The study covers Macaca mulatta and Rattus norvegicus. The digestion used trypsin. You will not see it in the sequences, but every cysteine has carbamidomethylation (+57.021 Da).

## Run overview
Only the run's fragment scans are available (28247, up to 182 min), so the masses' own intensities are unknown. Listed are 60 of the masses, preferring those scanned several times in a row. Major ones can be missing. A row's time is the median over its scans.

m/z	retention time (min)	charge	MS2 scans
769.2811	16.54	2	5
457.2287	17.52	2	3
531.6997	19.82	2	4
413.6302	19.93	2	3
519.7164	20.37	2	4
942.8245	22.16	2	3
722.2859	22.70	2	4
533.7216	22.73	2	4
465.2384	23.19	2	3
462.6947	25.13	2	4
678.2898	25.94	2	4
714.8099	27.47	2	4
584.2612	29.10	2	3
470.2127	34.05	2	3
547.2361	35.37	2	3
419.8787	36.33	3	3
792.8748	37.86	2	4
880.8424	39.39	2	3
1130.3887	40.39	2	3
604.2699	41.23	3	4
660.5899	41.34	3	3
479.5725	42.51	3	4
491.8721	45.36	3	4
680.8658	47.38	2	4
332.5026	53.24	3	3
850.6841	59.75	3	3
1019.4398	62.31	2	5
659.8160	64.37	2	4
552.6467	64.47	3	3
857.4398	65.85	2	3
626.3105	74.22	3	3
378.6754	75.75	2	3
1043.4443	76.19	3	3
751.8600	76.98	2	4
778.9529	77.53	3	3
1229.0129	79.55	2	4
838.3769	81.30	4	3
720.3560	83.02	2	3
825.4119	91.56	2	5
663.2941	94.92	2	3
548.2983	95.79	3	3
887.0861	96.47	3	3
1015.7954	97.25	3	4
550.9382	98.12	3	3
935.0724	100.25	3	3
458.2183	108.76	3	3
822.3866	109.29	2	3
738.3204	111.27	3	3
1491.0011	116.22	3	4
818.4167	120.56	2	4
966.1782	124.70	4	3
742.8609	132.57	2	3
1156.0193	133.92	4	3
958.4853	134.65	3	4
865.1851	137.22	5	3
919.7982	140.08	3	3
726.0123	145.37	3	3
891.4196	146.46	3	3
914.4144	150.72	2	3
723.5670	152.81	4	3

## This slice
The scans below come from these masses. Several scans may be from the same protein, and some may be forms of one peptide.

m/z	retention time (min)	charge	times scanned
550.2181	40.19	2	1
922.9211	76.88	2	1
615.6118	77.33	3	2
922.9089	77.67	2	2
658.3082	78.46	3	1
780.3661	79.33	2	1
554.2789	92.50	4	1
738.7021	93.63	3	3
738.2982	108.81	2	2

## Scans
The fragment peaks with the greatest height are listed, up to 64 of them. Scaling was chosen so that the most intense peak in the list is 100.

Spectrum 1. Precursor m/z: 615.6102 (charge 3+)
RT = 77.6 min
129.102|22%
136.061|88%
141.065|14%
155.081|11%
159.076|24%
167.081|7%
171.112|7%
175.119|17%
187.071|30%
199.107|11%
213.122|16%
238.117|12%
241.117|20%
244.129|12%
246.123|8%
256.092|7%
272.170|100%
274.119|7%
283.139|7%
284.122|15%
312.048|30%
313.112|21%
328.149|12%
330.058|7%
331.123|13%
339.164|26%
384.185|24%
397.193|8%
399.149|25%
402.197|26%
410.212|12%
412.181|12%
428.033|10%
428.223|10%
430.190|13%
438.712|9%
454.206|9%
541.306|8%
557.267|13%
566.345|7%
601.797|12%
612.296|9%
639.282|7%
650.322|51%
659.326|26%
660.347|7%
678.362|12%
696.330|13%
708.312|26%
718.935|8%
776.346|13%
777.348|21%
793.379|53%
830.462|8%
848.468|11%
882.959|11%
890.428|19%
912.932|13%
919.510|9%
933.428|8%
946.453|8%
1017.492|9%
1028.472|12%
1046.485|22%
Peak assignments: 175.119 [y1 +R] | 272.170 [y2 +P] | 639.282 [y5 +LSS[+79.9663]] | 776.346 [y6 +H] | 946.453 [y8 +GL] | 1017.492 [y9 +A] | 708.312 [y13²⁺] | 187.071 [b2 +GE] | 331.123 [b4 +SG] | 430.190 [b5 +V] | 428.223 [y4-H3PO4] | 541.306 [y5-H3PO4] | 678.362 [y6-H3PO4] | 848.468 [y8-H3PO4] | 919.510 [y9-H3PO4] | 659.326 [y13-H3PO4²⁺] | 777.348 [y15-H2O²⁺] | 256.092 [b3-H2O] | 313.112 [b4-H2O] | 412.181 [b5-H2O] | 159.076 [a2] | 402.197 [a5] | 244.129 [SGV internal] | 284.122 [PGE internal] | 399.149 [PGED internal]
Peptide call: GESGVPGEDAGLHLSS[+79.9663]PR
Conf.: 0.90
Other possibilities: GESGVPGEDAGLHLS[+79.9663]SPR, 0.05
The fragments leave the site open.
Protein: LysM and putative peptidoglycan-binding domain-containing protein 1 (LYSMD1, H9Z8T1)

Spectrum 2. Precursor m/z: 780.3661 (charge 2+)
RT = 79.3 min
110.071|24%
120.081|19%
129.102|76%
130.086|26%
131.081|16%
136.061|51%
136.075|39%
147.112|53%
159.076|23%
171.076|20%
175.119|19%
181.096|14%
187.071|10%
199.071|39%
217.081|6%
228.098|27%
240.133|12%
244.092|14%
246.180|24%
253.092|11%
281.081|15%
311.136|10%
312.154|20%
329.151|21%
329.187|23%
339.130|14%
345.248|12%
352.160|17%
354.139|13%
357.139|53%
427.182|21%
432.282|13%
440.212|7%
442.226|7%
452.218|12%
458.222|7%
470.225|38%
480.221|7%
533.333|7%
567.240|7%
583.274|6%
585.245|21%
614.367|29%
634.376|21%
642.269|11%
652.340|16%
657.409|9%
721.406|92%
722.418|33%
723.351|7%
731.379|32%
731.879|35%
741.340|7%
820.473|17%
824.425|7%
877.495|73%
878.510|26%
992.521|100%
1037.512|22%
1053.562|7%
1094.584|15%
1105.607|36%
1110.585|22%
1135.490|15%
Peak assignments: 147.112 [y1 +K] | 246.180 [y2 +V] | 345.248 [y3 +V] | 432.282 [y4 +S] | 634.376 [y6 +TT] | 721.406 [y7 +S] | 820.473 [y8 +V] | 877.495 [y9 +G] | 992.521 [y10 +N[+0.9840]] | 1105.607 [y11 +L] | 159.076 [b2 +SA] | 129.102 [y1-H2O] | 130.086 [y1-NH3] | 652.340 [y13-H3PO4²⁺] | 228.098 [b3-H3PO4] | 357.139 [b4-H3PO4] | 470.225 [b5-H3PO4] | 585.245 [b6-H3PO4] | 642.269 [b7-H3PO4] | 741.340 [b8-H3PO4] | 131.081 [a2] | 731.379 [prec-H3PO4²⁺] | 731.879 [prec-H3PO4²⁺+i]
Peptide call: SAS[+79.9663]ELN[+0.9840]GVSTTSVVK
Conf.: 0.90
Protein: SH3 domain containing GRB2 like 3, endophilin A3 (SH3GL3, A0A5F7ZHJ2)

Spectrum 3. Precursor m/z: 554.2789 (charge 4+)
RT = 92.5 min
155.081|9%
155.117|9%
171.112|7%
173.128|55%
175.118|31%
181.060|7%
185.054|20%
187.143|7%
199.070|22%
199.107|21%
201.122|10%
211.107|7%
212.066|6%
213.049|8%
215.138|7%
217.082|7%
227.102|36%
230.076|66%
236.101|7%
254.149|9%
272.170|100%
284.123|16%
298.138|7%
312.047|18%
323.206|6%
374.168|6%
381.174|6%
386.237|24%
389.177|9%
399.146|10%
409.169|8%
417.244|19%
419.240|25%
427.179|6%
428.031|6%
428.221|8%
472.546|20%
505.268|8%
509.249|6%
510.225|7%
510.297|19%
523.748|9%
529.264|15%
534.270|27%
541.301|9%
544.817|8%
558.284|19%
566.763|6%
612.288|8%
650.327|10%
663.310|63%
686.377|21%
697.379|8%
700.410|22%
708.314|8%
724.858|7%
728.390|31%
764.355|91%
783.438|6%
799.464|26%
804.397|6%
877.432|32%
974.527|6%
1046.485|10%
Against scan 1, this peptide measures about 369.28 Da heavier. Recurring here: scan 1's y1, y2 and y13²⁺. Shifted by that mass: scan 1's b5 to 799.464 (b8 here).
Peak assignments: 175.118 [y1 +R] | 272.170 [y2 +P] | 509.249 [y9²⁺] | 566.763 [y10²⁺ +D] | 708.314 [y13²⁺ +PGE] | 472.546 [y13³⁺] | 799.464 [b8] | 428.221 [y4-H3PO4] | 541.301 [y5-H3PO4] | 254.149 [GVP internal] | 284.123 [PGE internal] | 399.146 [PGED internal]
Peptide call: LKKGESGVPGEDAGLHLSS[+79.9663]PR
Conf.: 0.75
Other possibilities: LKKGESGVPGEDAGLHLS[+79.9663]SPR, 0.15
The fragments leave the site open.
Protein: LysM and putative peptidoglycan-binding domain-containing protein 1 (LYSMD1, H9Z8T1)

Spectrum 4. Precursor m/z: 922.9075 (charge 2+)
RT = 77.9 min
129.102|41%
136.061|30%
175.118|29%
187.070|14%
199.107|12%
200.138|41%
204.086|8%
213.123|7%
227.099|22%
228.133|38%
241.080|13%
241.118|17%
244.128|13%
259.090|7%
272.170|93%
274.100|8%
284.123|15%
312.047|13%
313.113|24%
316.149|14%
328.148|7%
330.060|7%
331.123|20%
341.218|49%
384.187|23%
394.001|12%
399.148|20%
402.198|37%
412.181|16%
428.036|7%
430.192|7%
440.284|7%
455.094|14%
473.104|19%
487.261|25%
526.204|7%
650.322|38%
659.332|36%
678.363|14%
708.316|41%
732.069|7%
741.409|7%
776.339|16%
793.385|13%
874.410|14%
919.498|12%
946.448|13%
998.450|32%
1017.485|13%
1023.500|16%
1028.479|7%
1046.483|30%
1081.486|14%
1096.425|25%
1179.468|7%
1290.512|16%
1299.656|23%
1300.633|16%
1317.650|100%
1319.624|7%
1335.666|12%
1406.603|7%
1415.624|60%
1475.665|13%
The same neutral mass as scan 1, in a different charge state and at about the same time. Recurring here: that scan's b4, b5, y1, y2, y6, y8, y9 and y13²⁺.
Peak assignments: 175.118 [y1 +R] | 272.170 [y2 +P] | 526.204 [y4 +SS[+79.9663]] | 776.339 [y6 +HL] | 946.448 [y8 +GL] | 1017.485 [y9 +A] | 1415.624 [y13] | 708.316 [y13²⁺] | 187.070 [b2 +GE] | 274.100 [b3 +S] | 331.123 [b4 +G] | 430.192 [b5 +V] | 1319.624 [b14] | 678.363 [y6-H3PO4] | 919.498 [y9-H3PO4] | 1317.650 [y13-H3PO4] | 659.332 [y13-H3PO4²⁺] | 313.113 [b4-H2O] | 412.181 [b5-H2O] | 1475.665 [b16-H3PO4] | 402.198 [a5] | 244.128 [SGV internal] | 284.123 [PGE internal] | 399.148 [PGED internal]
Peptide call: GESGVPGEDAGLHLSS[+79.9663]PR
Conf.: 0.85
Other possibilities: another sequence or form, 0.15
Protein: LysM and putative peptidoglycan-binding domain-containing protein 1 (LYSMD1, H9Z8T1)

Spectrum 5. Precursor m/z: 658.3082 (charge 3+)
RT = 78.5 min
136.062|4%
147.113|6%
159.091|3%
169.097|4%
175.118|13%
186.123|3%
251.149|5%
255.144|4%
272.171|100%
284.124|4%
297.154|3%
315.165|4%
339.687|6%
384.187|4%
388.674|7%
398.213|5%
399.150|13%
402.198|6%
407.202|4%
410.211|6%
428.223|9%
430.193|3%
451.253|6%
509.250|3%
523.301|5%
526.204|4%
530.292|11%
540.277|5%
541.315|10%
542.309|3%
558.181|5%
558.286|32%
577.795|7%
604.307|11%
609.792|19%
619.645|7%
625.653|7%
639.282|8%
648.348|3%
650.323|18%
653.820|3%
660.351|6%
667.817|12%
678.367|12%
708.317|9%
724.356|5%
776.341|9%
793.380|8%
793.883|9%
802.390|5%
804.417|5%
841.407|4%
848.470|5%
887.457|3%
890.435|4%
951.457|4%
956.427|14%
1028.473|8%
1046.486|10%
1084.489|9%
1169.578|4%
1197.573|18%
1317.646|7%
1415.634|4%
Compared with scan 1, the neutral mass is about 128.09 Da heavier. The peaks in common include scan 1's y1, y2, y5, y6 and y13²⁺. Shifted by that mass: that scan's b2 to 315.165 (b3 here), b5 to 558.286 (b6 here).
Peak assignments: 175.118 [y1 +R] | 272.171 [y2 +P] | 526.204 [y4 +SS[+79.9663]] | 639.282 [y5 +L] | 776.341 [y6 +H] | 388.674 [y6²⁺] | 509.250 [y9²⁺ +AGL] | 1415.634 [y13] | 708.317 [y13²⁺] | 186.123 [b2 +KG] | 315.165 [b3 +E] | 402.198 [b4 +S] | 558.286 [b6 +GV] | 841.407 [b9 +PGE] | 956.427 [b10 +D] | 1084.489 [b12 +AG] | 1197.573 [b13 +L] | 667.817 [b14²⁺ +H] | 724.356 [b15²⁺ +L] | 255.144 [y2-NH3] | 428.223 [y4-H3PO4] | 541.315 [y5-H3PO4] | 678.367 [y6-H3PO4] | 339.687 [y6-H3PO4²⁺] | 848.470 [y8-H3PO4] | 1317.646 [y13-H3PO4] | 169.097 [b2-NH3] | 297.154 [b3-H2O] | 384.187 [b4-H2O] | 540.277 [b6-H2O] | 802.390 [b17-H3PO4²⁺] | 530.292 [a6] | 1169.578 [a13] | 625.653 [prec-H3PO4³⁺] | 251.149 [LH internal] | 284.124 [PGE internal] | 399.150 [PGED internal]
Peptide call: KGESGVPGEDAGLHLSS[+79.9663]PR
Conf.: 0.95
Protein: LysM and putative peptidoglycan-binding domain-containing protein 1 (LYSMD1, H9Z8T1)

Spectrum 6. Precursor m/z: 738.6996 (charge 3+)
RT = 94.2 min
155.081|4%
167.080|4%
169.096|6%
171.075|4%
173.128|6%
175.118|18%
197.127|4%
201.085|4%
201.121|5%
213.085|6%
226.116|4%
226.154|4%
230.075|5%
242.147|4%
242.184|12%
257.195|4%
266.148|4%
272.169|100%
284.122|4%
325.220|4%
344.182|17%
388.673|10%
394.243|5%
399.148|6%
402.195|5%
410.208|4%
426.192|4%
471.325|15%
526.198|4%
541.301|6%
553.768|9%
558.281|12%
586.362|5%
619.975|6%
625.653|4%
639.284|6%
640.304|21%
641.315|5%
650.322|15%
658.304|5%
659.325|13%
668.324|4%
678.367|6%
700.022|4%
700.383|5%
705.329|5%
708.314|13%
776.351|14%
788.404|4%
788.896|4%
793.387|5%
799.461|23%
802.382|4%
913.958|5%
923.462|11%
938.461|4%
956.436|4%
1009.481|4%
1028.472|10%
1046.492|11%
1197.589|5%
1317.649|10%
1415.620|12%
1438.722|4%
Relative to scan 5, the neutral mass is about 241.17 Da heavier. The peaks in common include that scan's y1, y2, y4, y5, y6²⁺, y13 and y13²⁺. Shifted by that mass, divided by the ion's charge: that scan's b6 to 799.461 (b8 here), b14²⁺ to 788.404 (b16²⁺ here).
Peak assignments: 175.118 [y1 +R] | 272.169 [y2 +P] | 526.198 [y4 +SS[+79.9663]] | 639.284 [y5 +L] | 388.673 [y6²⁺ +H] | 1415.620 [y13] | 708.314 [y13²⁺] | 658.304 [y19³⁺] | 242.184 [b2 +LK] | 799.461 [b8] | 788.404 [b16²⁺] | 541.301 [y5-H3PO4] | 678.367 [y6-H3PO4] | 1317.649 [y13-H3PO4] | 659.325 [y13-H3PO4²⁺] | 155.081 [PG internal] | 173.128 [LS-CO internal] | 197.127 [VP internal] | 201.121 [LS internal] | 242.147 [AGL internal] | 257.195 [KK internal] | 284.122 [PGE internal] | 399.148 [PGED internal] | 402.195 [KGES internal]
Peptide call: LKKGESGVPGEDAGLHLSS[+79.9663]PR
Conf.: 0.85
Other possibilities: another sequence or form, 0.15
Protein: LysM and putative peptidoglycan-binding domain-containing protein 1 (LYSMD1, H9Z8T1)

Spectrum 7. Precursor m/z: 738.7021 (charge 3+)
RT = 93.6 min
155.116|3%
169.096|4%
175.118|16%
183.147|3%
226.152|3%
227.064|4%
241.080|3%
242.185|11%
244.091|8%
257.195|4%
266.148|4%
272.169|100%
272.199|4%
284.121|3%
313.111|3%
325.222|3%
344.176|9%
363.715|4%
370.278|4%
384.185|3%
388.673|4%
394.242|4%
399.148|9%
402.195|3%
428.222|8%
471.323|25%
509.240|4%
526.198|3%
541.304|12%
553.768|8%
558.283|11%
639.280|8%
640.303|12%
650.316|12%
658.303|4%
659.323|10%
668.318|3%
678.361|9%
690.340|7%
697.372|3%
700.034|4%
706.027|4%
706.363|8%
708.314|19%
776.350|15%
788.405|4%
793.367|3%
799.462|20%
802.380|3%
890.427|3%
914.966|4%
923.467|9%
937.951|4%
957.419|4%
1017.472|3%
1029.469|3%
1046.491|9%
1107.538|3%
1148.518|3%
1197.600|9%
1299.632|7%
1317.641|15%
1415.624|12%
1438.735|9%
The same precursor as scan 6. Shared peaks include scan 6's y1, y2, y4, y5, y6²⁺, y13, y13²⁺ and y19³⁺.
Peak assignments: 175.118 [y1 +R] | 272.169 [y2 +P] | 526.198 [y4 +SS[+79.9663]] | 639.280 [y5 +L] | 388.673 [y6²⁺ +H] | 1017.472 [y9 +AGL] | 509.240 [y9²⁺] | 1415.624 [y13] | 708.314 [y13²⁺] | 658.303 [y19³⁺] | 242.185 [b2 +LK] | 370.278 [b3 +K] | 799.462 [b8] | 1197.600 [b12] | 1438.735 [b15 +AGL] | 788.405 [b16²⁺ +H] | 428.222 [y4-H3PO4] | 541.304 [y5-H3PO4] | 678.361 [y6-H3PO4] | 1317.641 [y13-H3PO4] | 659.323 [y13-H3PO4²⁺] | 1107.538 [prec²⁺] | 244.091 [DAG internal] | 257.195 [KK internal] | 284.121 [PGE internal] | 399.148 [PGED internal] | 402.195 [KGES internal]
Peptide call: LKKGESGVPGEDAGLHLSS[+79.9663]PR
Conf.: 0.85
Other possibilities: another sequence or form, 0.15
Protein: LysM and putative peptidoglycan-binding domain-containing protein 1 (LYSMD1, H9Z8T1)

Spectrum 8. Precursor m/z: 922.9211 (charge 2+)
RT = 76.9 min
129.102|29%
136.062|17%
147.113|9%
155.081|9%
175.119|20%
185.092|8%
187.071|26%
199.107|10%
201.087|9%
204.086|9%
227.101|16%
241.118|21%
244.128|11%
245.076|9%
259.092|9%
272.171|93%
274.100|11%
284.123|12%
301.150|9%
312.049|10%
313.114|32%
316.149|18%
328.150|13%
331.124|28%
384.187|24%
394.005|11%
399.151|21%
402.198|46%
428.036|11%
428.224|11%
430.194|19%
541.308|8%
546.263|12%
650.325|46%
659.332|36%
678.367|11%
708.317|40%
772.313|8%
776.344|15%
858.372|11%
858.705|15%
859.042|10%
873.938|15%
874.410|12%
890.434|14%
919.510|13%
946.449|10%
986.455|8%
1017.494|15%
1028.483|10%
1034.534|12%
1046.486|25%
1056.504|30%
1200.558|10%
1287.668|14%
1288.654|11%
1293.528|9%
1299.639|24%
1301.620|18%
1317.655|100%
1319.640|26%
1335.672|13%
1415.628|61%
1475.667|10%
Same neutral mass as scan 1, at another charge. Recurring here: that scan's b4, b5, y1, y2, y6, y8, y9 and y13²⁺.
Peak assignments: 175.119 [y1 +R] | 272.171 [y2 +P] | 776.344 [y6] | 946.449 [y8 +GL] | 1017.494 [y9 +A] | 1415.628 [y13] | 708.317 [y13²⁺] | 187.071 [b2 +GE] | 274.100 [b3 +S] | 331.124 [b4 +G] | 430.194 [b5 +V] | 428.224 [y4-H3PO4] | 541.308 [y5-H3PO4] | 678.367 [y6-H3PO4] | 919.510 [y9-H3PO4] | 1034.534 [y10-H3PO4] | 1317.655 [y13-H3PO4] | 659.332 [y13-H3PO4²⁺] | 313.114 [b4-H2O] | 1301.620 [b14-H2O] | 1475.667 [b16-H3PO4] | 402.198 [a5] | 155.081 [PG internal] | 244.128 [SGV internal] | 245.076 [ED internal] | 284.123 [PGE internal] | 399.151 [PGED internal]
Peptide call: GESGVPGEDAGLHLSS[+79.9663]PR
Conf.: 0.95
Protein: LysM and putative peptidoglycan-binding domain-containing protein 1 (LYSMD1, H9Z8T1)

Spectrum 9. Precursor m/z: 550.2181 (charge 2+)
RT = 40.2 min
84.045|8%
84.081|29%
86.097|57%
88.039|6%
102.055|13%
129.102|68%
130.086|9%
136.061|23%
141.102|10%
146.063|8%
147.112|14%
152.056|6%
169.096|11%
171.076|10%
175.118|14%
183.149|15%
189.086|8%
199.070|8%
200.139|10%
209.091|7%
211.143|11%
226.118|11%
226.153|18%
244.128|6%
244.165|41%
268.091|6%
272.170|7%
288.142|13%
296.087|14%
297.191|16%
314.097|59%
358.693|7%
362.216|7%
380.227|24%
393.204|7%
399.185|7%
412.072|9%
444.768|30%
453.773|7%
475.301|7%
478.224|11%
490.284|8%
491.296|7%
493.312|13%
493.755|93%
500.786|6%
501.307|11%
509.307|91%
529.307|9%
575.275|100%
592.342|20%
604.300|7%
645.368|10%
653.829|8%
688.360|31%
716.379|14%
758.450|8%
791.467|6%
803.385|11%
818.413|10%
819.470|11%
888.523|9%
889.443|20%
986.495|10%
Peak assignments: 175.118 [y1 +R] | 478.224 [y4 +SSE] | 575.275 [y5 +P] | 288.142 [y5²⁺] | 688.360 [y6 +L] | 803.385 [y7 +D] | 412.072 [b3 +S[+79.9663]ED] | 199.070 [b2-H3PO4] | 314.097 [b3-H3PO4] | 84.045 [E-H2O immonium] | 86.097 [L/I immonium] | 88.039 [D immonium] | 102.055 [E immonium]
Peptide call: S[+79.9663]EDLPSSER
Conf.: 0.99
Protein: Caveolae associated protein 2 (CAVIN2, F7BLE8)

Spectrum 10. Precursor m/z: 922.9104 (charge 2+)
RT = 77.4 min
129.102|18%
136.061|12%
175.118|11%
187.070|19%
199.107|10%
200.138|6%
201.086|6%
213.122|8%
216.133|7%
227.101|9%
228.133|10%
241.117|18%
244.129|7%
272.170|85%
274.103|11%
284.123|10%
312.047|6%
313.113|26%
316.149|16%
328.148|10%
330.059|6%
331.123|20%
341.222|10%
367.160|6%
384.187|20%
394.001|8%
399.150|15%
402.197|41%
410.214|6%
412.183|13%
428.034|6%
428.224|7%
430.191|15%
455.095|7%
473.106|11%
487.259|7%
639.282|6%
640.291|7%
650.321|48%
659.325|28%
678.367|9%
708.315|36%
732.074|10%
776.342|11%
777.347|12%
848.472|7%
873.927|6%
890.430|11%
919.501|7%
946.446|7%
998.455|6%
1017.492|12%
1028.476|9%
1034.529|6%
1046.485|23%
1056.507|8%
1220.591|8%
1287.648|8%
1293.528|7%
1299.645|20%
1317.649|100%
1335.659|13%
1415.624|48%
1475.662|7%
Same neutral mass as scan 1, in a different charge state and at about the same time. Recurring here: that scan's b4, b5, y1, y2, y5, y6, y8 and y13²⁺.
Peak assignments: 175.118 [y1 +R] | 272.170 [y2 +P] | 639.282 [y5 +LSS[+79.9663]] | 776.342 [y6 +H] | 946.446 [y8 +GL] | 1415.624 [y13] | 708.315 [y13²⁺] | 187.070 [b2 +GE] | 274.103 [b3 +S] | 331.123 [b4 +G] | 430.191 [b5 +V] | 428.224 [y4-H3PO4] | 678.367 [y6-H3PO4] | 848.472 [y8-H3PO4] | 919.501 [y9-H3PO4] | 1034.529 [y10-H3PO4] | 1220.591 [y12-H3PO4] | 1317.649 [y13-H3PO4] | 659.325 [y13-H3PO4²⁺] | 313.113 [b4-H2O] | 412.183 [b5-H2O] | 1475.662 [b16-H3PO4] | 402.197 [a5] | 873.927 [prec-H3PO4²⁺] | 244.129 [SGV internal] | 284.123 [PGE internal] | 399.150 [PGED internal]
Peptide call: GESGVPGEDAGLHLSS[+79.9663]PR
Conf.: 0.95
Protein: LysM and putative peptidoglycan-binding domain-containing protein 1 (LYSMD1, H9Z8T1)

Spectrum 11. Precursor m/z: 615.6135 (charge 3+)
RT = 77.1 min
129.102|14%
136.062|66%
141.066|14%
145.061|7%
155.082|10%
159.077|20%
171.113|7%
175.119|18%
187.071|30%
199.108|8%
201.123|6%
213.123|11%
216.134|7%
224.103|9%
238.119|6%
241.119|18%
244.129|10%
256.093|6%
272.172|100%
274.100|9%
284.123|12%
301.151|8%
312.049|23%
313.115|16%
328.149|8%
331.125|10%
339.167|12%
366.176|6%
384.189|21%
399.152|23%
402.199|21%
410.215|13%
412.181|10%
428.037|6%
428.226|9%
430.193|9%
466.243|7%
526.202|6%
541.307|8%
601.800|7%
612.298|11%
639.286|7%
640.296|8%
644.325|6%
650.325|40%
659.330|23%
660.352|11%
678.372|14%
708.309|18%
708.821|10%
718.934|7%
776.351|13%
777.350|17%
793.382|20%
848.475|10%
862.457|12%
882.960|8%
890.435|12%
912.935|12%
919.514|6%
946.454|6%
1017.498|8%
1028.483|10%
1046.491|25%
The same neutral mass as scan 8, in a different charge state and at about the same time. Shared peaks include that scan's b3, b4, b5, y1, y2, y6, y8 and y9.
Peak assignments: 175.119 [y1 +R] | 272.172 [y2 +P] | 526.202 [y4 +SS[+79.9663]] | 639.286 [y5 +L] | 776.351 [y6 +H] | 946.454 [y8 +GL] | 1017.498 [y9 +A] | 187.071 [b2 +GE] | 274.100 [b3 +S] | 331.125 [b4 +G] | 430.193 [b5 +V] | 428.226 [y4-H3PO4] | 541.307 [y5-H3PO4] | 678.372 [y6-H3PO4] | 848.475 [y8-H3PO4] | 919.514 [y9-H3PO4] | 659.330 [y13-H3PO4²⁺] | 256.093 [b3-H2O] | 313.115 [b4-H2O] | 412.181 [b5-H2O] | 159.077 [a2] | 402.199 [a5] | 145.061 [SG internal] | 155.082 [PG internal] | 171.113 [GL internal] | 201.123 [LS internal] | 244.129 [SGV internal] | 284.123 [PGE internal] | 399.152 [PGED internal]
Peptide call: GESGVPGEDAGLHLSS[+79.9663]PR
Conf.: 0.90
Other possibilities: GESGVPGEDAGLHLS[+79.9663]SPR, 0.10
The fragments leave the site open.
Protein: LysM and putative peptidoglycan-binding domain-containing protein 1 (LYSMD1, H9Z8T1)

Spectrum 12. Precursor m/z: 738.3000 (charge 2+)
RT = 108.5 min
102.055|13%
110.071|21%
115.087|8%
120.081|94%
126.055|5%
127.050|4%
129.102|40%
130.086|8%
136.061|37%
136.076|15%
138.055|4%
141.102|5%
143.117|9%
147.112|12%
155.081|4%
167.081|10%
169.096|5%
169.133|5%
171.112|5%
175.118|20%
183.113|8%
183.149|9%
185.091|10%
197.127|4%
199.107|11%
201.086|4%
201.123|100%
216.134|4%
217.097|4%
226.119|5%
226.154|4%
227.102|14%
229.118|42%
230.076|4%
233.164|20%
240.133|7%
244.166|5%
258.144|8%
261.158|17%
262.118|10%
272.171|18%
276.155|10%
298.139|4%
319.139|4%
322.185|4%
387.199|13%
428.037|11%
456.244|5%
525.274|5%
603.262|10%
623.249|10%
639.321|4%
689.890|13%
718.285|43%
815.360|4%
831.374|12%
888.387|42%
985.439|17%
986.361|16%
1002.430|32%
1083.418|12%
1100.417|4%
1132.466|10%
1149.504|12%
Peak assignments: 147.112 [y1 +K] | 276.155 [y2 +E] | 986.361 [y8] | 1100.417 [y9 +N] | 229.118 [b2 +DL] | 129.102 [y1-H2O] | 130.086 [y1-NH3] | 258.144 [y2-H2O] | 603.262 [y5-H3PO4] | 718.285 [y6-H3PO4] | 831.374 [y7-H3PO4] | 888.387 [y8-H3PO4] | 1002.430 [y9-H3PO4] | 1149.504 [y10-H3PO4] | 201.123 [a2] | 143.117 [GL-CO internal] | 171.112 [GL internal] | 233.164 [LF-CO internal] | 261.158 [LF internal] | 262.118 [FN internal] | 319.139 [FNG internal] | 102.055 [E immonium] | 120.081 [F immonium]
Peptide call: DLFNGLDS[+79.9663]EEEK
Conf.: 0.99
Protein: LysM and putative peptidoglycan-binding domain-containing protein 1 (LYSMD1, H9Z8T1)

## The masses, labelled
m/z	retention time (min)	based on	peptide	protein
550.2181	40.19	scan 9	S[+79.9663]EDLPSSER	CAVIN2
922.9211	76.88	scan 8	GESGVPGEDAGLHLSS[+79.9663]PR	LYSMD1
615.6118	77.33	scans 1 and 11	GESGVPGEDAGLHLSS[+79.9663]PR (site uncertain)	LYSMD1
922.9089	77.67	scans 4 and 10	GESGVPGEDAGLHLSS[+79.9663]PR	LYSMD1
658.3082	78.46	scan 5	KGESGVPGEDAGLHLSS[+79.9663]PR	LYSMD1
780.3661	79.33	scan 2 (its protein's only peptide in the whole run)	SAS[+79.9663]ELN[+0.9840]GVSTTSVVK	SH3GL3 (rests on one peptide)
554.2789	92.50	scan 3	LKKGESGVPGEDAGLHLSS[+79.9663]PR (site uncertain)	LYSMD1
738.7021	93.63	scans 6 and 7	LKKGESGVPGEDAGLHLSS[+79.9663]PR	LYSMD1
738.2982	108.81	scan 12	DLFNGLDS[+79.9663]EEEK	LYSMD1

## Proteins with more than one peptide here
- Scans 1, 3, 4, 5, 6, 7, 8, 10, 11 and 12: 4 peptides of LysM and putative peptidoglycan-binding domain-containing protein 1 (LYSMD1, H9Z8T1). These scans cover residues 92-103 and 176-196 of its 227 residues.